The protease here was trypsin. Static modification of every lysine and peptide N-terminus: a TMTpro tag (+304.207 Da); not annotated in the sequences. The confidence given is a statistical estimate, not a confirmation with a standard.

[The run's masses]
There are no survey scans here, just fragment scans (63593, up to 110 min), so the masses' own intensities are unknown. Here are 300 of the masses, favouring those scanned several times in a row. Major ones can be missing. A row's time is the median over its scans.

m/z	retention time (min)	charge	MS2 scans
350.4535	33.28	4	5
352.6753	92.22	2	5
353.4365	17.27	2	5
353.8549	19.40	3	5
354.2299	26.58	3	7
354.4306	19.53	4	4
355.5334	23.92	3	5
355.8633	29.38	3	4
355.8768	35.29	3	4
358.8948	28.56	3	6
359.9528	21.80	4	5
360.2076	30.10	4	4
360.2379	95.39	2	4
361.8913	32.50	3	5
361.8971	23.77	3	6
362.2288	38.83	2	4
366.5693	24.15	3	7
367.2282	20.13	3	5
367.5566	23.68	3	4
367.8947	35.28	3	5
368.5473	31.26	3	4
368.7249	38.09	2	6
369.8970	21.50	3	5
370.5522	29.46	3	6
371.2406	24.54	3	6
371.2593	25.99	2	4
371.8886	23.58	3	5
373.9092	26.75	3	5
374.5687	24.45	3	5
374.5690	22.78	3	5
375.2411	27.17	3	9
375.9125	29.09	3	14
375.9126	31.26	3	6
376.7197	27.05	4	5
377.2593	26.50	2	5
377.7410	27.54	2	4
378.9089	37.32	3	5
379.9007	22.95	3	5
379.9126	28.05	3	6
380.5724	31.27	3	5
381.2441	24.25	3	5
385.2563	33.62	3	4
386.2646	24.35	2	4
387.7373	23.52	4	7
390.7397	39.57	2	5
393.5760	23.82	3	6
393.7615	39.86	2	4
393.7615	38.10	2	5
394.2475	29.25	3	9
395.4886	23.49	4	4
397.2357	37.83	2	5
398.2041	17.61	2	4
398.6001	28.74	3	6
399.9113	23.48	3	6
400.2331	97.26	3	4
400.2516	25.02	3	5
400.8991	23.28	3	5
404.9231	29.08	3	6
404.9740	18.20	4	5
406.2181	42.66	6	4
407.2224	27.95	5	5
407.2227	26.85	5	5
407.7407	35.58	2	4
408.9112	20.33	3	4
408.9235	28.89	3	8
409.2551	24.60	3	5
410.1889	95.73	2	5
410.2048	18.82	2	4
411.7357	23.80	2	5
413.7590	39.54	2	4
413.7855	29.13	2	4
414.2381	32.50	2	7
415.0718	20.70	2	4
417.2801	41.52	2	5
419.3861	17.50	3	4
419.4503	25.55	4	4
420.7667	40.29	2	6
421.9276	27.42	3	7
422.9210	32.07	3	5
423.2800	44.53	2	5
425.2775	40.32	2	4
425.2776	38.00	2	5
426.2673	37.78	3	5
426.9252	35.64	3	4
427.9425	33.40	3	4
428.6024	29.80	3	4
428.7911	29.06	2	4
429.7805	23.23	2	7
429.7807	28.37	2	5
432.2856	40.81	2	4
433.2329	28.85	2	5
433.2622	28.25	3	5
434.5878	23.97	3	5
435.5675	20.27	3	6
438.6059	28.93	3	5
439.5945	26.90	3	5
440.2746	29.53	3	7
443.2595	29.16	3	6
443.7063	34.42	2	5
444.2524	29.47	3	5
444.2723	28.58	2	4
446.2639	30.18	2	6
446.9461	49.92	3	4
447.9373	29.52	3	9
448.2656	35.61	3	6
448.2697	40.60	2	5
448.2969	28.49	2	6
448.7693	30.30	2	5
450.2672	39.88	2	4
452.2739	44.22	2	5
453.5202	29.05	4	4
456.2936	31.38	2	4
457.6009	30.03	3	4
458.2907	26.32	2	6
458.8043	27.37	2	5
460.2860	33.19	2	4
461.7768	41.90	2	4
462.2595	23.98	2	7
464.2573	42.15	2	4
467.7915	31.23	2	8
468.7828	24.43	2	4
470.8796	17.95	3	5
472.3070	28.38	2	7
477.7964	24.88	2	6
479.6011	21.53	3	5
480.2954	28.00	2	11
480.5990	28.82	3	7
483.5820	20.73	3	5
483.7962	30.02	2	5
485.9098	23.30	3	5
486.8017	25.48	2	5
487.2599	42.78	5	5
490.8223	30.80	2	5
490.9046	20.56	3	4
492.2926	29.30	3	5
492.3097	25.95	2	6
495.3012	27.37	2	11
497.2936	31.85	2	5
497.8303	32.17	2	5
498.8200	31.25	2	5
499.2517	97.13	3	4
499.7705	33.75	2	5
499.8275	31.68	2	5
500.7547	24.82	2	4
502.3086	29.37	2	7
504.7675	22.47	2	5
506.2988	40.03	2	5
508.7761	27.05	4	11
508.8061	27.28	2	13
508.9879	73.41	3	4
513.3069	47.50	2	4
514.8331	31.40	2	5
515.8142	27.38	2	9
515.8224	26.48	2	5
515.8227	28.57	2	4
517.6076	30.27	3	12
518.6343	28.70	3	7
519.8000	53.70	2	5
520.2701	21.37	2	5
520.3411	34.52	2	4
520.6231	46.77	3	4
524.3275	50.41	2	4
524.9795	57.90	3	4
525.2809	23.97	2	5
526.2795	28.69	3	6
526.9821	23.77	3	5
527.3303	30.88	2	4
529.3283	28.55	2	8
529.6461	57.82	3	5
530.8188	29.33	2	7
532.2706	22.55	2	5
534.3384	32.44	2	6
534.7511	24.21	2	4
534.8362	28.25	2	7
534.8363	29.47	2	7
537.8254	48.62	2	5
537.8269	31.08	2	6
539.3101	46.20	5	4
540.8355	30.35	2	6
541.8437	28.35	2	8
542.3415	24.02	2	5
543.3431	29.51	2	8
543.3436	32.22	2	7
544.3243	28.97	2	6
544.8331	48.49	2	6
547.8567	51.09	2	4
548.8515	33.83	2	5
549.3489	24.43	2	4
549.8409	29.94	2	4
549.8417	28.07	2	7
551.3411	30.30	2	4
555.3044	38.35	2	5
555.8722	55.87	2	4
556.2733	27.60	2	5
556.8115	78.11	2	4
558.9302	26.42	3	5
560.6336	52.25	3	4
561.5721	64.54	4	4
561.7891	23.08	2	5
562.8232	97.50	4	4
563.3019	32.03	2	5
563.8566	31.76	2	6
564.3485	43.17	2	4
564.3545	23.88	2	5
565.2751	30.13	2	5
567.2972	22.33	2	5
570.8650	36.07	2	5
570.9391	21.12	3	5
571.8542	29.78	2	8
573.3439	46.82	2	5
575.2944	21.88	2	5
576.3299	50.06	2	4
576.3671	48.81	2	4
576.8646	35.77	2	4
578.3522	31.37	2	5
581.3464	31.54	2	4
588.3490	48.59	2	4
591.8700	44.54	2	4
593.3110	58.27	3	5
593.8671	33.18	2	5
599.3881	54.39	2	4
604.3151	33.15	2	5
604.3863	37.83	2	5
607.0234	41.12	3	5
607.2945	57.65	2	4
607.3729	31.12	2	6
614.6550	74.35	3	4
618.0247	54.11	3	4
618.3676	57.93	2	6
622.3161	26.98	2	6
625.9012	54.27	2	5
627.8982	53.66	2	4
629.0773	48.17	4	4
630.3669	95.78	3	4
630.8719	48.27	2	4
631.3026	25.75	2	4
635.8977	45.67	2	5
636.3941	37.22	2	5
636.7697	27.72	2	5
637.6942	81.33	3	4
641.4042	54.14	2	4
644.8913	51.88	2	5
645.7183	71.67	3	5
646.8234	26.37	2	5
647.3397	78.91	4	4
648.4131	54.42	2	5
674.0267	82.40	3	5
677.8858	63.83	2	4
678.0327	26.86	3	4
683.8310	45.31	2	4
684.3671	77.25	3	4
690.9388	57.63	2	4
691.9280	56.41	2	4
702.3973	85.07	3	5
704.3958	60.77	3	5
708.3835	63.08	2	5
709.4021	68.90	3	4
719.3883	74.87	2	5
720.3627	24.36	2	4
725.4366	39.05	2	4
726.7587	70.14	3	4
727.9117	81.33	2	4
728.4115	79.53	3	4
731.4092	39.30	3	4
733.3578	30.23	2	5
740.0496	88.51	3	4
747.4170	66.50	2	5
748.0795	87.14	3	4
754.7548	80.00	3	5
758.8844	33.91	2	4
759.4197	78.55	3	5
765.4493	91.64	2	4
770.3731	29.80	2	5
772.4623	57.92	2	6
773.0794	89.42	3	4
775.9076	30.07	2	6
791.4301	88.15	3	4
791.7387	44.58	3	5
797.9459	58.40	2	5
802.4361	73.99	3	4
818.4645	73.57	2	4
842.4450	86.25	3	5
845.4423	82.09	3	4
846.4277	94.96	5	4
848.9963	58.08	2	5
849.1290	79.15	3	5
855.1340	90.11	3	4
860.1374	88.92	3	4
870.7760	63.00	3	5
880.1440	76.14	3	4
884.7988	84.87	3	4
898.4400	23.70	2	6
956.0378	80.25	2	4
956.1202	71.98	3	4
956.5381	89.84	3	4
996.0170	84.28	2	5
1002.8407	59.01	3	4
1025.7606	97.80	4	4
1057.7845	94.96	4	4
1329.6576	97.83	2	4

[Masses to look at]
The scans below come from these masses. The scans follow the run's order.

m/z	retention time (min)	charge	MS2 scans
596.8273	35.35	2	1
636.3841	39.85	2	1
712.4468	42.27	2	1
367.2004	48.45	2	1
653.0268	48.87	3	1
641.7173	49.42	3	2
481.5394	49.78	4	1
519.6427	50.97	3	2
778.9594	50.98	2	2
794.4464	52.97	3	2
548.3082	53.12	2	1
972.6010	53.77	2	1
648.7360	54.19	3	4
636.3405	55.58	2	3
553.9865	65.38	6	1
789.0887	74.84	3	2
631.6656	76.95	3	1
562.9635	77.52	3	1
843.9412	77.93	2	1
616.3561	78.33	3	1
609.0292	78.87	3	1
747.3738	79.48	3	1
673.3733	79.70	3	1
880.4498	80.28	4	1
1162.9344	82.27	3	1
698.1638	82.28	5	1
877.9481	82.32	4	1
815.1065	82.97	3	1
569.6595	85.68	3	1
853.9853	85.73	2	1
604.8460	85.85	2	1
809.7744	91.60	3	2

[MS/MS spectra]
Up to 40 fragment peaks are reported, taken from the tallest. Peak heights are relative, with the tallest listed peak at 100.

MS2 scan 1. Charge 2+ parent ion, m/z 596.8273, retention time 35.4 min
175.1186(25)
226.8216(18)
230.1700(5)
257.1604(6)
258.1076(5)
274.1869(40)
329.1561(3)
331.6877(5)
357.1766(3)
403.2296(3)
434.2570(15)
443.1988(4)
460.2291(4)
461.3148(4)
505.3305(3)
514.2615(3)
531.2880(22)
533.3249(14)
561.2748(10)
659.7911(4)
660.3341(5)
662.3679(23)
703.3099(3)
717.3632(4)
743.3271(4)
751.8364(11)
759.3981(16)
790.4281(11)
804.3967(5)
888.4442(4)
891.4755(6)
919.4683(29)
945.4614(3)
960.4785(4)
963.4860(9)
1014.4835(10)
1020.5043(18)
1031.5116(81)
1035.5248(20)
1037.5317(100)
Peptide candidates: {"EVEQEVR": "very strong, 99%"}
Peak identities: 175.1186 y1, 274.1869 y2, 403.2296 y3, 531.2880 y4, 660.3341 y5, 759.3981 y6, 434.2570 b1, 533.3249 b2, 662.3679 b3, 790.4281 b4, 919.4683 b5, 257.1604 y2-17, 514.2615 y4-17, 505.3305 a2, 891.4755 a5, 357.1766 int VEQ

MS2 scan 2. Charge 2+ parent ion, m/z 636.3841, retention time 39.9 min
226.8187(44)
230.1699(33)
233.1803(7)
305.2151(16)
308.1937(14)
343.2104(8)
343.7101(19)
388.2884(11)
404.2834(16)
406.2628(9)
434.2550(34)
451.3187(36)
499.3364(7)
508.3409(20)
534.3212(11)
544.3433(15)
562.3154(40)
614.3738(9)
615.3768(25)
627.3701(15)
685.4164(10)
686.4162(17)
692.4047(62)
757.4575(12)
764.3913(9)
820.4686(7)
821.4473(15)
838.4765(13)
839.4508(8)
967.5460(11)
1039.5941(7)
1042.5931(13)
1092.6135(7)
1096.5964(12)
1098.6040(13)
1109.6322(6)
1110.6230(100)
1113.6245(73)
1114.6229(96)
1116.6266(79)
Peptide candidates: no reliable match

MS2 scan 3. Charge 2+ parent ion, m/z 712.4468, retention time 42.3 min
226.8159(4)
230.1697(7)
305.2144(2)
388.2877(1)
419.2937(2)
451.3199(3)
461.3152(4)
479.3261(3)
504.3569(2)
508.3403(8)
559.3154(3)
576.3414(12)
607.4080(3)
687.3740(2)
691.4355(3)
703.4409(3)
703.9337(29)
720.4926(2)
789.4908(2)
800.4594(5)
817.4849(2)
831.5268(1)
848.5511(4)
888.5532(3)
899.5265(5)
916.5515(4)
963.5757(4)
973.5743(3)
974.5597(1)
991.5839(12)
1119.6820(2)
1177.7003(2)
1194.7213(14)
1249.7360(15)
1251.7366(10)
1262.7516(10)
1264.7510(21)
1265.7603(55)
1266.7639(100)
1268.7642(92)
Peptide candidates: {"RDQLVGK": "very strong, 99%"}
Peak identities: 451.3199 y1, 508.3403 y2, 607.4080 y3, 720.4926 y4, 848.5511 y5, 963.5757 y6, 461.3152 b1, 576.3414 b2, 817.4849 b4, 916.5515 b5, 973.5743 b6, 831.5268 y5-17, 559.3154 b2-17, 687.3740 b3-17, 800.4594 b4-17, 899.5265 b5-17, 789.4908 a4, 888.5532 a5, 703.4409 prec-18^2, 703.9337 prec-17^2, 305.2144 whole tag

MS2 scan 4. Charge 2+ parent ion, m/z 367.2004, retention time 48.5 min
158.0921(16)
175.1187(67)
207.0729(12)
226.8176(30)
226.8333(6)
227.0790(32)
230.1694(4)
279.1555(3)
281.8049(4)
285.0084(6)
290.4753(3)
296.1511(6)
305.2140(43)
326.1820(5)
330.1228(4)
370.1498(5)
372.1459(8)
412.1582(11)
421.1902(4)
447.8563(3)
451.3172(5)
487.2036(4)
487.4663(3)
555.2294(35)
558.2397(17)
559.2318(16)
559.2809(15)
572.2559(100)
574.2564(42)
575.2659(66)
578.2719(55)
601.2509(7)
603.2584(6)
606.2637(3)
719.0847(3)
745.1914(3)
Peptide candidates: not identified

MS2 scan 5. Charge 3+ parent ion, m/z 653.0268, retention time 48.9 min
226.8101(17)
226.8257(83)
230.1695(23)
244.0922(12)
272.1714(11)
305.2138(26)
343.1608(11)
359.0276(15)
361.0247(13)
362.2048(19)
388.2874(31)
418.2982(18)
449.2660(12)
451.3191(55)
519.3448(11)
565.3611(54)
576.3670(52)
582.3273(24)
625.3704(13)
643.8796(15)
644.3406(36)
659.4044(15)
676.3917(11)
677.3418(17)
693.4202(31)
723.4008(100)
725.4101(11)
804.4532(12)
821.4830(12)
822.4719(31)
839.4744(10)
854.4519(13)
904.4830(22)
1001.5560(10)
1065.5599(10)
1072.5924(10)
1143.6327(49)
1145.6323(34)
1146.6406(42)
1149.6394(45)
Peptide candidates: {"LTGM(ox)VQDAQQNK": "very strong, 99%"}
Peak identities: 451.3191 y1, 565.3611 y2, 693.4202 y3, 821.4830 y4, 418.2982 b1, 519.3448 b2, 576.3670 b3, 723.4008 b4, 822.4719 b5, 1065.5599 b7, 676.3917 y3-17, 659.4044 b4-64, 804.4532 b5-18, 1001.5560 b7-64, 1072.5924 b8-64, 343.1608 int VQD, 305.2138 whole tag

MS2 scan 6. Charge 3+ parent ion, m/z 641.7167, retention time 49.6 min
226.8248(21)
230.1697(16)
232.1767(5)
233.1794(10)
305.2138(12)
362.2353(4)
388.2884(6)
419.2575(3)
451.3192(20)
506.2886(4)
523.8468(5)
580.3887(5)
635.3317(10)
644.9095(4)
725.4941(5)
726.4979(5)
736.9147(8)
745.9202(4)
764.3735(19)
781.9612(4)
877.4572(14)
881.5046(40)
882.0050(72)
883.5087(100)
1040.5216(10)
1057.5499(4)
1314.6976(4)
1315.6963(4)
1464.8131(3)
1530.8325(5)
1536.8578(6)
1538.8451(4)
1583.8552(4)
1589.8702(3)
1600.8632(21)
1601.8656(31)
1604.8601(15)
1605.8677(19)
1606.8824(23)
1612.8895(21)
Peptide candidates: {"GGSEELYKK": "very strong, 99%"}
Peak identities: 451.3192 y1, 523.8468 y3^2, 580.3887 y4^2, 644.9095 y5^2, 362.2353 b1, 419.2575 b2, 506.2886 b3, 635.3317 b4, 764.3735 b5, 877.4572 b6, 1040.5216 b7, 736.9147 b8^2, 305.2138 whole tag

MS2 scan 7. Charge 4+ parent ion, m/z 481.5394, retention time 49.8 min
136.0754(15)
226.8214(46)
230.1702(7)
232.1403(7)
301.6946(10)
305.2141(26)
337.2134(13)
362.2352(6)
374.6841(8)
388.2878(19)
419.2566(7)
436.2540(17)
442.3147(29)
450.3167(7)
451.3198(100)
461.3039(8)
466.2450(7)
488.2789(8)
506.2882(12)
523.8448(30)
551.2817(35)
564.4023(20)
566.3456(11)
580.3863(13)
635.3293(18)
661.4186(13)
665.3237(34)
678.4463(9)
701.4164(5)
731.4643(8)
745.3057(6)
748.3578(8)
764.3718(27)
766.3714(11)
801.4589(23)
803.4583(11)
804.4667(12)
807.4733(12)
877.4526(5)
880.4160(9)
The same neutral mass as scan 6, in a different charge state and at about the same time. Shared peaks include scan 6's b2, b3, b4, b5, b6, y1, y3^2 and y4^2.
Peptide candidates: {"GGSEELYKK": "very strong, 99%"}
Peak identities: 451.3198 y1, 442.3147 y2^2, 523.8448 y3^2, 580.3863 y4^2, 362.2352 b1, 419.2566 b2, 506.2882 b3, 635.3293 b4, 764.3718 b5, 877.4526 b6, 488.2789 b3-18, 136.0754 imm Y, 305.2141 whole tag

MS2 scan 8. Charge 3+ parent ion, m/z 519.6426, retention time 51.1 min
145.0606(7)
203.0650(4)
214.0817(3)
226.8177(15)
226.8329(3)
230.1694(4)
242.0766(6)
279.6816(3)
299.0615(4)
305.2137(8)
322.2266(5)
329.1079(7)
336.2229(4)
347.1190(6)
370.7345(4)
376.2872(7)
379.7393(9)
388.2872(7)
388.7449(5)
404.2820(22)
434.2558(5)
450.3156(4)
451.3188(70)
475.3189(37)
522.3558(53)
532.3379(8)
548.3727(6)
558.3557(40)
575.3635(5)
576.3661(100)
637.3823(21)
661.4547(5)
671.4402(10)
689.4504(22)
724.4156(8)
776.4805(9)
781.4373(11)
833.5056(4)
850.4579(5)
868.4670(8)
Peptide candidates: {"VATISGSDAK": "very strong, 99%"}
Peak identities: 451.3188 y1, 522.3558 y2, 637.3823 y3, 724.4156 y4, 781.4373 y5, 868.4670 y6, 404.2820 b1, 475.3189 b2, 576.3661 b3, 689.4504 b4, 776.4805 b5, 833.5056 b6, 850.4579 y6-18, 558.3557 b3-18, 671.4402 b4-18, 376.2872 a1, 548.3727 a3, 661.4547 a4, 145.0606 int SG, 203.0650 int SD, 347.1190 int SGSD, 305.2137 whole tag

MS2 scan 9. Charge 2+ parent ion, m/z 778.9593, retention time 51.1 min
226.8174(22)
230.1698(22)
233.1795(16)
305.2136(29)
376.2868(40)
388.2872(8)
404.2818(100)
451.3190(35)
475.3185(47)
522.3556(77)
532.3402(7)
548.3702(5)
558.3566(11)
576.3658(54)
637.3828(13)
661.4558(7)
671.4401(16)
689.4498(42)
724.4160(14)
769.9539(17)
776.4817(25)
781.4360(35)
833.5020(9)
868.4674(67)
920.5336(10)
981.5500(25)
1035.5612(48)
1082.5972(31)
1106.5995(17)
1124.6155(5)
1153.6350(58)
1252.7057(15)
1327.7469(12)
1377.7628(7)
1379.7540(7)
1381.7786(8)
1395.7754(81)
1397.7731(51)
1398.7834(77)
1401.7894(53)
Same neutral mass as scan 8, in a different charge state and at about the same time. The peaks in common include scan 8's b5, b6, y1, y2, y3, y4, y5 and y6.
Peptide candidates: {"VATISGSDAK": "very strong, 99%"}
Peak identities: 451.3190 y1, 522.3556 y2, 637.3828 y3, 724.4160 y4, 781.4360 y5, 868.4674 y6, 981.5500 y7, 1082.5972 y8, 1153.6350 y9, 404.2818 b1, 475.3185 b2, 576.3658 b3, 689.4498 b4, 776.4817 b5, 833.5020 b6, 920.5336 b7, 1035.5612 b8, 1106.5995 b9, 558.3566 b3-18, 671.4401 b4-18, 376.2868 a1, 548.3702 a3, 661.4558 a4, 769.9539 prec-18^2, 305.2136 whole tag

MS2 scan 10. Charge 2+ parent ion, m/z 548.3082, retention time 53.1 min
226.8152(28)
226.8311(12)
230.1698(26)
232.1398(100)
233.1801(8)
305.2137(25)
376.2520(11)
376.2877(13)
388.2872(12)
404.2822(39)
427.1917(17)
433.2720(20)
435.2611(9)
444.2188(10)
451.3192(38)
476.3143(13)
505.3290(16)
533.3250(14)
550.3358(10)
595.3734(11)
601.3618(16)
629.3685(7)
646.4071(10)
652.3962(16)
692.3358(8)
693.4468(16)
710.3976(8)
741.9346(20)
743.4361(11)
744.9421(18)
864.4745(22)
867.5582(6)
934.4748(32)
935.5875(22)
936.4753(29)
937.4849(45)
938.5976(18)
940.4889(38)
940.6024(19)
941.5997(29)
Peptide candidates: {"VTFPDGR": "strong, 85%"}
Peak identities: 232.1398 y2, 444.2188 y4, 692.3358 y6, 404.2822 b1, 505.3290 b2, 652.3962 b3, 864.4745 b5, 427.1917 y4-17, 376.2877 a1, 305.2137 whole tag

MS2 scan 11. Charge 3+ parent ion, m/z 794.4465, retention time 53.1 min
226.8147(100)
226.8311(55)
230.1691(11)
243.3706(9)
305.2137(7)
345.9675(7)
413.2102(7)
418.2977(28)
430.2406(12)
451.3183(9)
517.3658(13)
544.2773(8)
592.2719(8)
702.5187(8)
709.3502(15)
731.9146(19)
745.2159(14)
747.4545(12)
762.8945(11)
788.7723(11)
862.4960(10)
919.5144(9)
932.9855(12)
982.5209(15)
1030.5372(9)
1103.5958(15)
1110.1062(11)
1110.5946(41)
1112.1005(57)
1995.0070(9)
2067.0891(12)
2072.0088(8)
Peptide candidates: {"IVTEGDKSSVVNNPTGR": "very strong, 99%"}
Peak identities: 430.2406 y4, 544.2773 y5, 731.9146 y11^2, 932.9855 y15^2, 982.5209 y16^2, 418.2977 b1, 517.3658 b2, 747.4545 b4, 413.2102 y4-17, 788.7723 prec-17^3, 305.2137 whole tag

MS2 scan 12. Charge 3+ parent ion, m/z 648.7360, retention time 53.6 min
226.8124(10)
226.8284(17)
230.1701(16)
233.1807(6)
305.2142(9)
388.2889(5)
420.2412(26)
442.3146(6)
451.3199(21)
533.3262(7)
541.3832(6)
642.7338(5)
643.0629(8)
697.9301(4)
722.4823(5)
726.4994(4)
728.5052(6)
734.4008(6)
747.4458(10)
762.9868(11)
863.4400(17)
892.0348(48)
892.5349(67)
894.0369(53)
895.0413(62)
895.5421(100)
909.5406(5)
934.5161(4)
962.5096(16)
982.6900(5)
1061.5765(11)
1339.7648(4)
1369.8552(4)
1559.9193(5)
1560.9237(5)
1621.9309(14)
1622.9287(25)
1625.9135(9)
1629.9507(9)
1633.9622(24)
Peptide candidates: {"DLNSEVVKK": "very strong, 99%"}
Peak identities: 451.3199 y1, 442.3146 y2^2, 982.6900 y3, 541.3832 y4^2, 762.9868 y8^2, 420.2412 b1, 533.3262 b2, 734.4008 b4, 863.4400 b5, 962.5096 b6, 1061.5765 b7, 747.4458 b8^2, 697.9301 y7-17^2, 934.5161 a6, 642.7338 prec-18^3, 643.0629 prec-17^3, 305.2142 whole tag

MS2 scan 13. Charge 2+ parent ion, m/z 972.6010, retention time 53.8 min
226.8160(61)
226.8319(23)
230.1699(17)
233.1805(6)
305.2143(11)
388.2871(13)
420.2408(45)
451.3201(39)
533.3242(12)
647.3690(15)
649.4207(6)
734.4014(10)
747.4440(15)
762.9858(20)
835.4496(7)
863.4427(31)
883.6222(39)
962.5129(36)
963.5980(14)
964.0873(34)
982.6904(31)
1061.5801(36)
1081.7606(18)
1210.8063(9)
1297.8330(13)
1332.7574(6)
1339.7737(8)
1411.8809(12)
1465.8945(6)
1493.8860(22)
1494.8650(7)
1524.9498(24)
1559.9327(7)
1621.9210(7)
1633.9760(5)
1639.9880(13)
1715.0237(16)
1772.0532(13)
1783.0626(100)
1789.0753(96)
The same neutral mass as scan 12, at another charge and at about the same time. Shared peaks include scan 12's b4, b5, b6, b7, b8^2, y1, y3 and y8^2.
Peptide candidates: {"DLNSEVVKK": "very strong, 99%"}
Peak identities: 451.3201 y1, 883.6222 y2, 982.6904 y3, 1081.7606 y4, 1210.8063 y5, 1297.8330 y6, 649.4207 y6^2, 1411.8809 y7, 1524.9498 y8, 762.9858 y8^2, 420.2408 b1, 533.3242 b2, 647.3690 b3, 734.4014 b4, 863.4427 b5, 962.5129 b6, 1061.5801 b7, 1493.8860 b8, 747.4440 b8^2, 835.4496 a5, 1465.8945 a8, 963.5980 prec-18^2, 964.0873 prec-17^2, 305.2143 whole tag

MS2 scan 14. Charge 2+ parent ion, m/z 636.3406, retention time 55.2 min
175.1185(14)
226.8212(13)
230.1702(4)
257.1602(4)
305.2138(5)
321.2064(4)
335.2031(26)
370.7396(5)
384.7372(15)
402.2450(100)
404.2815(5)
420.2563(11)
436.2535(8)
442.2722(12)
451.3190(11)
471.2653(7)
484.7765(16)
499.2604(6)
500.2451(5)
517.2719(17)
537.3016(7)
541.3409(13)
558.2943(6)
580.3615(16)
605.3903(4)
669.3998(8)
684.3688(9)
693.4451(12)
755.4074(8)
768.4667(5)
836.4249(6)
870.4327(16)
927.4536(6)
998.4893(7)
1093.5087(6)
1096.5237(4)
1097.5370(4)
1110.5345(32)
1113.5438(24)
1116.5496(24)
Peptide candidates: {"MTFAN(deam)GAVR": "very strong, 99%"}
Peak identities: 175.1185 y1, 402.2450 y4, 517.2719 y5, 836.4249 y8, 436.2535 b1, 537.3016 b2, 684.3688 b3, 755.4074 b4, 870.4327 b5, 927.4536 b6, 998.4893 b7, 257.1602 y2-17, 500.2451 y5-17, 305.2138 whole tag

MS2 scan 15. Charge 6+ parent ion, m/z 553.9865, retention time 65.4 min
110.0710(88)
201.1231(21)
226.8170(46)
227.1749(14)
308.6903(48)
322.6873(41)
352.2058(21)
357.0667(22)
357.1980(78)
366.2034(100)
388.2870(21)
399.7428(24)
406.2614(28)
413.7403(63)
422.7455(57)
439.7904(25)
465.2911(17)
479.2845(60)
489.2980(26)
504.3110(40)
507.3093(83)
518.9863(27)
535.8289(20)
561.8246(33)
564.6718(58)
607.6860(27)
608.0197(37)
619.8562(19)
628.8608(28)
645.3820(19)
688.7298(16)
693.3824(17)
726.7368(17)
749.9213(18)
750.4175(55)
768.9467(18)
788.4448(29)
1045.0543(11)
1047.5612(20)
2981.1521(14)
Peptide candidates: {"TTHSLLIADELEHKDEASLKR": "very strong, 99%"}
Peak identities: 439.7904 y5^2, 504.3110 y6^2, 561.8246 y7^2, 518.9863 y8^3, 564.6718 y9^3, 607.6860 y10^3, 645.3820 y11^3, 726.7368 y13^3, 750.4175 y14^3, 406.2614 b1, 507.3093 b2, 322.6873 b3^2, 366.2034 b4^2, 422.7455 b5^2, 479.2845 b6^2, 535.8289 b7^2, 628.8608 b9^2, 693.3824 b10^2, 749.9213 b11^2, 489.2980 b2-18, 357.1980 b4-18^2, 413.7403 b5-18^2, 619.8562 b9-18^2, 201.1231 int SL, 227.1749 int LL, 110.0710 imm H, 608.0197 y10^3+i

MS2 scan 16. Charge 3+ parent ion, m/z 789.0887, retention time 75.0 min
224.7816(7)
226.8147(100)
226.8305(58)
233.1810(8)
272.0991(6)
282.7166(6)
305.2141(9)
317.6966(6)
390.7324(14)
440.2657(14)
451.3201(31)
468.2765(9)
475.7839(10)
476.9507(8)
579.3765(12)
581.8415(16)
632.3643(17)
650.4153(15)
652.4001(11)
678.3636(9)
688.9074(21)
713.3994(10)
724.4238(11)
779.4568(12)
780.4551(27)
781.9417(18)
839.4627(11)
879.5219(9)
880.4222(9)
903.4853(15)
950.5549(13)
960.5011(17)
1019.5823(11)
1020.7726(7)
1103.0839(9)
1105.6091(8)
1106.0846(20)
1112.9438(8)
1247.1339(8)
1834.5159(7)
Peptide candidates: {"FTVQVASYADEAEAQK": "very strong, 99%"}
Peak identities: 451.3201 y1, 579.3765 y2, 650.4153 y3, 779.4568 y4, 652.4001 b3, 780.4551 b4, 879.5219 b5, 950.5549 b6, 1019.5823 b7-18, 305.2141 whole tag

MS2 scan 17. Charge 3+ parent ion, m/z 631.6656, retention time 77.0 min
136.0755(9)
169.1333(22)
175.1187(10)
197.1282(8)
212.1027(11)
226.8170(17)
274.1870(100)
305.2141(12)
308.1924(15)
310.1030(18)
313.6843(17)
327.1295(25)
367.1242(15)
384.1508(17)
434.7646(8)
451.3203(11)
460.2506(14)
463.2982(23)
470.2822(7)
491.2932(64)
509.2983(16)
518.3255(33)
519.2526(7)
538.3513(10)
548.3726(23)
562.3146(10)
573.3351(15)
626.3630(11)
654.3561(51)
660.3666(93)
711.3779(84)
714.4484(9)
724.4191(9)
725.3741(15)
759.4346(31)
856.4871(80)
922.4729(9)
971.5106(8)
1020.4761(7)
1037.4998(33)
Peptide candidates: {"WYGPNDPVSLADVR": "very strong, 99%"}
Peak identities: 175.1187 y1, 274.1870 y2, 460.2506 y4, 573.3351 y5, 660.3666 y6, 759.4346 y7, 856.4871 y8, 971.5106 y9, 491.2932 b1, 654.3561 b2, 711.3779 b3, 922.4729 b5, 1037.4998 b6, 1020.4761 b6-17, 463.2982 a1, 626.3630 a2, 169.1333 int PV-28, 197.1282 int PV, 212.1027 int PN, 327.1295 int PND, 384.1508 int GPND, 136.0755 imm Y, 305.2141 whole tag

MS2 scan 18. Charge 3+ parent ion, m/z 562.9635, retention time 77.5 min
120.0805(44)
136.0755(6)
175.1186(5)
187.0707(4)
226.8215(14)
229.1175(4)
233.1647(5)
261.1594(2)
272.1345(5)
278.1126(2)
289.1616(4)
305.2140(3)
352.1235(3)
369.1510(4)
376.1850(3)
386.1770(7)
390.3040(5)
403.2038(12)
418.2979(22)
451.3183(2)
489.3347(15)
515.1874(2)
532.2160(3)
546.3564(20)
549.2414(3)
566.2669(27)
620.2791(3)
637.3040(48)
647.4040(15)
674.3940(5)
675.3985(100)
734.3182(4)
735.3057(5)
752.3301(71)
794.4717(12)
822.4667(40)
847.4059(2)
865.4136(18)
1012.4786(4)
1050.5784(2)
Peptide candidates: {"LAGEFLDAYNNR": "very strong, 99%"}
Peak identities: 175.1186 y1, 289.1616 y2, 403.2038 y3, 566.2669 y4, 637.3040 y5, 752.3301 y6, 865.4136 y7, 1012.4786 y8, 418.2979 b1, 489.3347 b2, 546.3564 b3, 675.3985 b4, 822.4667 b5, 1050.5784 b7, 272.1345 y2-17, 386.1770 y3-17, 549.2414 y4-17, 620.2791 y5-17, 734.3182 y6-18, 735.3057 y6-17, 847.4059 y7-18, 390.3040 a1, 647.4040 a4, 794.4717 a5, 187.0707 int GE, 229.1175 int LD, 233.1647 int FL-28, 261.1594 int FL, 278.1126 int YN, 376.1850 int FLD, 120.0805 imm F, 136.0755 imm Y, 305.2140 whole tag

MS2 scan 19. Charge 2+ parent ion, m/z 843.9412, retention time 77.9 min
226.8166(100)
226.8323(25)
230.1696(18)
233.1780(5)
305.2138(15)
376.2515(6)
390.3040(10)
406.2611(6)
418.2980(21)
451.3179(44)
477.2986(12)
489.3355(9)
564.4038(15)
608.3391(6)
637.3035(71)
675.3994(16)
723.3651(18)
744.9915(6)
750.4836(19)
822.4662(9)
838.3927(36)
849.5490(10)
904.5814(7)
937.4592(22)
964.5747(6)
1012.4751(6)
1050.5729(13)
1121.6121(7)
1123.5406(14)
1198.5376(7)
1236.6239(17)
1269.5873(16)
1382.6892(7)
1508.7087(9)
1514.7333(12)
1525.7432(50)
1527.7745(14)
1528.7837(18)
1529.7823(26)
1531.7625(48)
The same neutral mass as scan 18, in a different charge state and at about the same time. Recurring here: scan 18's b1, b2, b4, b5, b7, y5 and y8.
Peptide candidates: {"LAGEFLDAYNNR": "very strong, 99%"}
Peak identities: 637.3035 y5, 1012.4751 y8, 1198.5376 y10, 1269.5873 y11, 418.2980 b1, 489.3355 b2, 675.3994 b4, 822.4662 b5, 1050.5729 b7, 1121.6121 b8, 390.3040 a1, 305.2138 whole tag

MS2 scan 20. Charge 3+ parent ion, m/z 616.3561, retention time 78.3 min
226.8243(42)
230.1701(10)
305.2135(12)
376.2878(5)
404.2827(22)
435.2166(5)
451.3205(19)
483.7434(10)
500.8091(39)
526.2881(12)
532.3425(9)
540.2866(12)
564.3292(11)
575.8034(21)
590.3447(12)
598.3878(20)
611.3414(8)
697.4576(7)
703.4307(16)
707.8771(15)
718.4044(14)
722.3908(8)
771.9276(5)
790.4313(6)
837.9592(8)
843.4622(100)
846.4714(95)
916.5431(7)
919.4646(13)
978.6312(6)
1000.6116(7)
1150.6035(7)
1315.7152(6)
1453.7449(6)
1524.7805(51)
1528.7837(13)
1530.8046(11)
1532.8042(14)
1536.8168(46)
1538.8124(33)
Peptide candidates: {"VQGEEPLAVFK with a sodium ion in place of a proton (+21.982 Da) (unlocalised)": "strong, 90%"}
Peak identities: 451.3205 y1, 598.3878 y2, 697.4576 y3, 978.6312 y6, 1315.7152 y9, 722.3908 y10^2, 404.2827 b1, 532.3425 b2, 718.4044 b4, 1150.6035 b8, 376.2878 a1, 305.2135 whole tag

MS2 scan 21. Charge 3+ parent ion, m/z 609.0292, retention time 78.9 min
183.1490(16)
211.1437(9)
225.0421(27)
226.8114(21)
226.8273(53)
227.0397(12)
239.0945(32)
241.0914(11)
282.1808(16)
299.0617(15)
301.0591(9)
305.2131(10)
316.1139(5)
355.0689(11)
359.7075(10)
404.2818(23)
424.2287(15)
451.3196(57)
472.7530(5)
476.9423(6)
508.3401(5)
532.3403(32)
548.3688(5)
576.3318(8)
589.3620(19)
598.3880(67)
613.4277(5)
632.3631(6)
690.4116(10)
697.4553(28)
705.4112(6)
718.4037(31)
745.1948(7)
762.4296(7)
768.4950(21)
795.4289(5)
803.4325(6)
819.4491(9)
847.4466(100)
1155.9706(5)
Relative to scan 20, the neutral mass is about 21.98 Da lighter. The peaks in common include scan 20's b1, b2, b4, y1, y2 and y3.
Peptide candidates: {"VQGEEPLAVFK": "very strong, 99%"}
Peak identities: 451.3196 y1, 598.3880 y2, 697.4553 y3, 768.4950 y4, 404.2818 b1, 532.3403 b2, 589.3620 b3, 718.4037 b4, 847.4466 b5, 690.4116 a4, 819.4491 a5, 183.1490 int PL-28, 211.1437 int PL, 282.1808 int PLA, 316.1139 int GEE, 305.2131 whole tag

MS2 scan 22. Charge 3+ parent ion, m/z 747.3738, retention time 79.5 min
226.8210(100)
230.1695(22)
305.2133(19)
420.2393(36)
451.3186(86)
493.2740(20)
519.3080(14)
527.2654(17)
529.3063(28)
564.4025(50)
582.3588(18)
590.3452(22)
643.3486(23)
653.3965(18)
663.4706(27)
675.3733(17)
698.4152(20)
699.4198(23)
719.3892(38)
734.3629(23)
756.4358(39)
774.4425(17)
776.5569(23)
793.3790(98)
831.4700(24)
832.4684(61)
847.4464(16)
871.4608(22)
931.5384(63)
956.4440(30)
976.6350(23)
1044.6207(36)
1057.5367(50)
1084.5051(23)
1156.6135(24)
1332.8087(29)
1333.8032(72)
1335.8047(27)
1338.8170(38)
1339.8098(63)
Peptide candidates: {"GMQGDYQVWDLNPVTGR": "very strong, 99%"}
Peak identities: 529.3063 y5, 643.3486 y6, 756.4358 y7, 871.4608 y8, 1057.5367 y9, 1156.6135 y10, 493.2740 b2, 793.3790 b5, 956.4440 b6, 1084.5051 b7, 305.2133 whole tag
Looks chimeric with: DVAELVLK/2 at m/z 747.97, with 451.3186 y1, 519.3080 b2, 564.4025 y2, 590.3452 b3, 663.4706 y3, 719.3892 b4, 776.5569 y4, 832.4684 b5, 931.5384 b6, 976.6350 y6, 1044.6207 b7

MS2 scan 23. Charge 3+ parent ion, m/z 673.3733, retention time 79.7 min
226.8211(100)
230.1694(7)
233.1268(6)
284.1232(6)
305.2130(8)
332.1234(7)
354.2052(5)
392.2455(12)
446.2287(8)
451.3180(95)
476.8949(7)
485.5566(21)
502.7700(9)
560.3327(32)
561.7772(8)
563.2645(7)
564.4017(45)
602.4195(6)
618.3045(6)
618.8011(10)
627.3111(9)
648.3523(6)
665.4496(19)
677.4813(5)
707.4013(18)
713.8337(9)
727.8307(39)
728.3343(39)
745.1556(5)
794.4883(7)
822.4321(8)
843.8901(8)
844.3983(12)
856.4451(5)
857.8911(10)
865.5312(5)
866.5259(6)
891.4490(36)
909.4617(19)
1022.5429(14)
Peptide candidates: {"SPAFDSIMAETLK": "very strong, 99%"}
Peak identities: 451.3180 y1, 564.4017 y2, 665.4496 y3, 794.4883 y4, 865.5312 y5, 392.2455 b1, 560.3327 b3, 707.4013 b4, 822.4321 b5, 909.4617 b6, 1022.5429 b7, 891.4490 b6-18, 332.1234 int MAE, 305.2130 whole tag

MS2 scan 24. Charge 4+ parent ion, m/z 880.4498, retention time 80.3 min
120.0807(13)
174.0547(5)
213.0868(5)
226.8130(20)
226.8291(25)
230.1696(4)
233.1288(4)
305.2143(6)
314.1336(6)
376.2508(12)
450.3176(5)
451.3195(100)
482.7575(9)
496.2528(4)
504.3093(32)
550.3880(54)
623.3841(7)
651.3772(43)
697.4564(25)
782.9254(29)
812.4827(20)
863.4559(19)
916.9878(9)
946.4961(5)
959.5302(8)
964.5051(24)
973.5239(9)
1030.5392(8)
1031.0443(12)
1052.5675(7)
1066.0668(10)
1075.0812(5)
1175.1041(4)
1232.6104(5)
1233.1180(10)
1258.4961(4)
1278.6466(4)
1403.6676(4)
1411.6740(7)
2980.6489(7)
Peptide candidates: {"AQFPDTPYIARPGNINAW(diox)DNEDFVK": "strong, 90%"}
Peak identities: 451.3195 y1, 550.3880 y2, 697.4564 y3, 812.4827 y4, 376.2508 b1, 504.3093 b2, 651.3772 b3, 863.4559 b5, 964.5051 b6, 782.9254 b11^2, 916.9878 b14^2, 973.5239 b15^2, 1030.5392 b16^2, 1066.0668 b17^2, 1175.1041 b18^2, 1232.6104 b19^2, 1411.6740 b22^2, 946.4961 b6-18, 623.3841 a3, 213.0868 int PD, 314.1336 int PDT, 496.2528 int PGNIN, 120.0807 imm F, 305.2143 whole tag, 1031.0443 b16^2+i, 1233.1180 b19^2+i

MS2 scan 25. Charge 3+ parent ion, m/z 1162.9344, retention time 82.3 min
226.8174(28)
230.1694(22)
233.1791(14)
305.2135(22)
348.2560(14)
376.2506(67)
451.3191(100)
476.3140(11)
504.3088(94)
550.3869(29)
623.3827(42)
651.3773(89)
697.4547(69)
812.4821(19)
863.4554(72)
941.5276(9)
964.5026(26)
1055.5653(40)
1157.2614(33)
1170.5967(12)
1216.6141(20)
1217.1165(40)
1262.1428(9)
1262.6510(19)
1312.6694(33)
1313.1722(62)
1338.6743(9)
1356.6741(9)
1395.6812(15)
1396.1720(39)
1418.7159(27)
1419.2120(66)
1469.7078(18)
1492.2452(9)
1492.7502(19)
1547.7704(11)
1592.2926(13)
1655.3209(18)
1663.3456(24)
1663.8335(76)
Compared with scan 24, this peptide measures about 31.99 Da lighter. The peaks in common include that scan's b2, b3, b5, b6, y1, y2, y3 and y4. Shifted by that mass, divided by the ion's charge: scan 24's b19^2 to 1216.6141, b22^2 to 1395.6812.
Peptide candidates: {"AQFPDTPYIARPGNINAWDNEDFVK": "very strong, 99%"}
Peak identities: 451.3191 y1, 550.3869 y2, 697.4547 y3, 812.4821 y4, 941.5276 y5, 1055.5653 y6, 1170.5967 y7, 1356.6741 y8, 1262.1428 y19^2, 1312.6694 y20^2, 1418.7159 y22^2, 1492.2452 y23^2, 376.2506 b1, 504.3088 b2, 651.3773 b3, 863.4554 b5, 964.5026 b6, 1216.6141 b19^2, 1395.6812 b22^2, 1547.7704 y24-17^2, 348.2560 a1, 476.3140 a2, 623.3827 a3, 1157.2614 prec-17^3, 305.2135 whole tag, 1217.1165 b19^2+i, 1262.6510 y19^2+i, 1313.1722 y20^2+i, 1396.1720 b22^2+i, 1419.2120 y22^2+i, 1492.7502 y23^2+i

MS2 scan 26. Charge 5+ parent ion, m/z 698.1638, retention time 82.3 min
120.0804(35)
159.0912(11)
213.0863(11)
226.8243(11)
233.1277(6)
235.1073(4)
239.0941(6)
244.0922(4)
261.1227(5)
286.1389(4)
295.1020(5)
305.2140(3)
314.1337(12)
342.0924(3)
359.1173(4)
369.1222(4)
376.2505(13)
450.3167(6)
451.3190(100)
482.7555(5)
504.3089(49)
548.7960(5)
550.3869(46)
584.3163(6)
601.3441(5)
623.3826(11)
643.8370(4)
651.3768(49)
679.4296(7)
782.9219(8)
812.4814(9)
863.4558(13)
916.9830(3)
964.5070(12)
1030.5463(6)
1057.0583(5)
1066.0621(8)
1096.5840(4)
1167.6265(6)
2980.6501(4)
Same neutral mass as scan 25, at another charge and at about the same time. Shared peaks include scan 25's b1, b2, b3, b5, b6, y1, y2 and y4.
Peptide candidates: {"AQFPDTPYIARPGNINAWDNEDFVK": "very strong, 99%"}
Peak identities: 451.3190 y1, 550.3869 y2, 812.4814 y4, 376.2505 b1, 504.3089 b2, 651.3768 b3, 863.4558 b5, 964.5070 b6, 782.9219 b11^2, 916.9830 b14^2, 1030.5463 b16^2, 1066.0621 b17^2, 1057.0583 b17-18^2, 623.3826 a3, 213.0863 int PD, 233.1277 int PY-28, 244.0922 int NE, 261.1227 int PY, 314.1337 int PDT, 359.1173 int DNE, 601.3441 int PYIAR, 120.0804 imm F, 159.0912 imm W, 305.2140 whole tag

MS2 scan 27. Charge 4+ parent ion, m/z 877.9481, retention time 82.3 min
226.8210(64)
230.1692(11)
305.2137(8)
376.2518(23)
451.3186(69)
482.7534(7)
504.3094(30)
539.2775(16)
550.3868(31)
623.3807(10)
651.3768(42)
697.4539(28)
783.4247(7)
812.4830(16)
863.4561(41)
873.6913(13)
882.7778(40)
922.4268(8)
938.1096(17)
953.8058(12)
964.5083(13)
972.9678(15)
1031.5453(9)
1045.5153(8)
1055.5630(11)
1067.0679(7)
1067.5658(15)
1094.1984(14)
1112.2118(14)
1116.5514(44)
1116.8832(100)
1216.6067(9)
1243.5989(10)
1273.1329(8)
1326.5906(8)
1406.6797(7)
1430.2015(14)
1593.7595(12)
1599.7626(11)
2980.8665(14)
Peptide candidates: {"AQFPDTPYIARPGNINAWDNEDFVK, carrying a sodium ion in place of a proton (+21.982 Da) at an undetermined site": "weak, 40%"}
Peak identities: 451.3186 y1, 550.3868 y2, 697.4539 y3, 812.4830 y4, 539.2775 y6^2, 972.9678 y14^2, 1273.1329 y19^2, 882.7778 y20^3, 376.2518 b1, 504.3094 b2, 651.3768 b3, 863.4561 b5, 964.5083 b6, 1216.6067 b19^2, 623.3807 a3, 873.6913 prec-17^4, 305.2137 whole tag

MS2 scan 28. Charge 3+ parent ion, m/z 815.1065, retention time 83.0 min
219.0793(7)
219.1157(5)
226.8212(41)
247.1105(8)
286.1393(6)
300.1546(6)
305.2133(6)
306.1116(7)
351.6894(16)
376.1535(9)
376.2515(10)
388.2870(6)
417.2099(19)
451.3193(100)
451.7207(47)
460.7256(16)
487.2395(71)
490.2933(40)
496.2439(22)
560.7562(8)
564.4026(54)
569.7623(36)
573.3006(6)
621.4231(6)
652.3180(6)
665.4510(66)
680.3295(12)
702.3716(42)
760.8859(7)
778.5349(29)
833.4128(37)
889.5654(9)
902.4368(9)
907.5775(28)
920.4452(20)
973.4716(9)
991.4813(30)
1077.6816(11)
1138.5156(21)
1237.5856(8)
Peptide candidates: {"ANPDMSAM(ox)VEGIELTLK": "very strong, 99%"}
Peak identities: 451.3193 y1, 564.4026 y2, 665.4510 y3, 778.5349 y4, 907.5775 y5, 1077.6816 y7, 376.2515 b1, 490.2933 b2, 702.3716 b4, 833.4128 b5, 920.4452 b6, 991.4813 b7, 1138.5156 b8, 1237.5856 b9, 889.5654 y5-18, 902.4368 b6-18, 973.4716 b7-18, 219.0793 int MS, 219.1157 int M(ox)V-28, 247.1105 int M(ox)V, 286.1393 int VEG, 300.1546 int EGI, 306.1116 int SAM(ox), 376.1535 int M(ox)VE, 305.2133 whole tag

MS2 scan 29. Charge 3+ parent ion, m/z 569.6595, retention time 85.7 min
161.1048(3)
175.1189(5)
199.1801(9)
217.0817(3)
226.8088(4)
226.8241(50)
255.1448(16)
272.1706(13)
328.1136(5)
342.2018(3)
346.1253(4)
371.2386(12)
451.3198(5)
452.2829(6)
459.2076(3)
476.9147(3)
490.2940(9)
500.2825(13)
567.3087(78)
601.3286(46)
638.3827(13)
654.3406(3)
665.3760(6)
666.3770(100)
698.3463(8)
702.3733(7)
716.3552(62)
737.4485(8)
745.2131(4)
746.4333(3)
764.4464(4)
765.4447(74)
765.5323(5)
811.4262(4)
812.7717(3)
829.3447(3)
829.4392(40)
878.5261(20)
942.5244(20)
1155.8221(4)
Peptide candidates: {"FDVVLIDTEVPR": "very strong, 99%"}
Peak identities: 175.1189 y1, 272.1706 y2, 371.2386 y3, 500.2825 y4, 601.3286 y5, 716.3552 y6, 829.4392 y7, 942.5244 y8, 452.2829 b1, 567.3087 b2, 666.3770 b3, 765.4447 b4, 878.5261 b5, 255.1448 y2-17, 698.3463 y6-18, 811.4262 y7-18, 638.3827 a3, 737.4485 a4, 217.0817 int DT, 328.1136 int DTE-18, 342.2018 int LID, 346.1253 int DTE, 459.2076 int IDTE

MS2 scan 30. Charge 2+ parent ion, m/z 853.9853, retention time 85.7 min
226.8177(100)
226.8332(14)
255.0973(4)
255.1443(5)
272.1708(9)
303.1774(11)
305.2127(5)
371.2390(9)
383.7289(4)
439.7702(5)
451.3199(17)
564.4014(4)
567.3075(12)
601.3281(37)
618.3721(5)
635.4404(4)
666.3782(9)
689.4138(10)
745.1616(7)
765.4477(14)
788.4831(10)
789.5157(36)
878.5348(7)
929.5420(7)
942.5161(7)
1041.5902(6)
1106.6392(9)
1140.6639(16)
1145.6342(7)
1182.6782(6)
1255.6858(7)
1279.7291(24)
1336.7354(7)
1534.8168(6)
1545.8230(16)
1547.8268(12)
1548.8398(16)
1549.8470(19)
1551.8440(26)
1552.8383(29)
Same neutral mass as scan 29, at another charge and at about the same time. Shared peaks include that scan's b2, b3, b4, b5, y2, y3, y5 and y8.
Peptide candidates: {"FDVVLIDTEVPR": "very strong, 99%"}
Peak identities: 272.1708 y2, 371.2390 y3, 601.3281 y5, 942.5161 y8, 1041.5902 y9, 1140.6639 y10, 1255.6858 y11, 567.3075 b2, 666.3782 b3, 765.4477 b4, 878.5348 b5, 1106.6392 b7, 1336.7354 b9, 255.1443 y2-17, 305.2127 whole tag
Looks chimeric with: EALAVLDEHPGPVALIITDQR/3 at m/z 854.48, with 303.1774 y2, 618.3721 b3, 689.4138 b4, 788.4831 b5, 929.5420 y8, 1145.6342 b8, 1182.6782 y11, 1279.7291 y12

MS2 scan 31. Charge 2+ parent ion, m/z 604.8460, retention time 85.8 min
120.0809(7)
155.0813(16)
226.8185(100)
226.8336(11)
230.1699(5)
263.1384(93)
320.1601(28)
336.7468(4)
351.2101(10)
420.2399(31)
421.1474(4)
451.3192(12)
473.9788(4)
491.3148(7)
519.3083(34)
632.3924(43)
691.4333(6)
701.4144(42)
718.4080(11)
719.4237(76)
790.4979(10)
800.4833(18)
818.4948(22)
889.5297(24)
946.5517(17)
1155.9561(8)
Peptide candidates: {"DVLSVAGPF": "very strong, 99%"}
Peak identities: 263.1384 y2, 320.1601 y3, 420.2399 b1, 519.3083 b2, 632.3924 b3, 719.4237 b4, 818.4948 b5, 889.5297 b6, 946.5517 b7, 701.4144 b4-18, 800.4833 b5-18, 491.3148 a2, 691.4333 a4, 790.4979 a5, 155.0813 int GP, 120.0809 imm F

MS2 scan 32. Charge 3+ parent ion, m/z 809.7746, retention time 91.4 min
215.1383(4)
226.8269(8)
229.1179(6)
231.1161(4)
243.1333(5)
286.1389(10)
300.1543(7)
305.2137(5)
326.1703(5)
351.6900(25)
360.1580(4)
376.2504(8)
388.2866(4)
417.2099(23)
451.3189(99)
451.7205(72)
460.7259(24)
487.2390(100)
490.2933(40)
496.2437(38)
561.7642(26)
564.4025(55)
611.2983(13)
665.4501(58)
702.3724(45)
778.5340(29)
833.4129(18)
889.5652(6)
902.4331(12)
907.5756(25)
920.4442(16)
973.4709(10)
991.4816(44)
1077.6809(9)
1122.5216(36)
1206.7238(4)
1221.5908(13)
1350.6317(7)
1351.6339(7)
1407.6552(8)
Relative to scan 28, this peptide measures about 16.00 Da lighter. Shared peaks include scan 28's b6, b7, y1, y2, y3, y4, y5 and y7. Moved by the same mass: that scan's b8 to 1122.5216, b9 to 1221.5908.
Peptide candidates: {"ANPDMSAMVEGIELTLK": "very strong, 99%"}
Peak identities: 451.3189 y1, 564.4025 y2, 665.4501 y3, 778.5340 y4, 907.5756 y5, 1077.6809 y7, 1206.7238 y8, 376.2504 b1, 490.2933 b2, 702.3724 b4, 833.4129 b5, 920.4442 b6, 991.4816 b7, 1122.5216 b8, 1221.5908 b9, 1350.6317 b10, 1407.6552 b11, 889.5652 y5-18, 902.4331 b6-18, 973.4709 b7-18, 215.1383 int LT, 229.1179 int VE, 231.1161 int MV, 243.1333 int IE, 286.1389 int VEG, 300.1543 int EGI, 360.1580 int MVE, 305.2137 whole tag, 1351.6339 b10+i

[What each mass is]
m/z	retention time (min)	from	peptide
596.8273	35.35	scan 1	EVEQEVR
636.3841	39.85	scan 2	not assigned
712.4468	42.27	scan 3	RDQLVGK
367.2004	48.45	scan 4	not assigned
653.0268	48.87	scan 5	LTGM(ox)VQDAQQNK
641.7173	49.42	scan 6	GGSEELYKK
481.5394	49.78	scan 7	GGSEELYKK
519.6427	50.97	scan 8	VATISGSDAK
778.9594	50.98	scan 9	VATISGSDAK
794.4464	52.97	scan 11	IVTEGDKSSVVNNPTGR
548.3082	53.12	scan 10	VTFPDGR
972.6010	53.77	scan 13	DLNSEVVKK
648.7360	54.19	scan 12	DLNSEVVKK
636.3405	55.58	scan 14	MTFAN(deam)GAVR
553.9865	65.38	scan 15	TTHSLLIADELEHKDEASLKR
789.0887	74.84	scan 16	FTVQVASYADEAEAQK
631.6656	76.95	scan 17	WYGPNDPVSLADVR
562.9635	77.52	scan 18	LAGEFLDAYNNR
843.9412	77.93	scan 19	LAGEFLDAYNNR
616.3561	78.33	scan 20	VQGEEPLAVFK plus a sodium ion in place of a proton (+21.982 Da), site not determined
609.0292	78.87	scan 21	VQGEEPLAVFK
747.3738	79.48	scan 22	GMQGDYQVWDLNPVTGR
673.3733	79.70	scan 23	SPAFDSIMAETLK
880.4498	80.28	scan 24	AQFPDTPYIARPGNINAW(diox)DNEDFVK
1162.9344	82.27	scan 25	AQFPDTPYIARPGNINAWDNEDFVK
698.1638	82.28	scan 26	AQFPDTPYIARPGNINAWDNEDFVK
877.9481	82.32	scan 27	AQFPDTPYIARPGNINAWDNEDFVK and a sodium ion in place of a proton (+21.982 Da), position not fixed by the fragments (only a guess)
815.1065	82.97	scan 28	ANPDMSAM(ox)VEGIELTLK
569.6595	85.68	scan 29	FDVVLIDTEVPR
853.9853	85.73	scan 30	FDVVLIDTEVPR
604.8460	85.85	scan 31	DVLSVAGPF
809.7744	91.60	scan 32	ANPDMSAMVEGIELTLK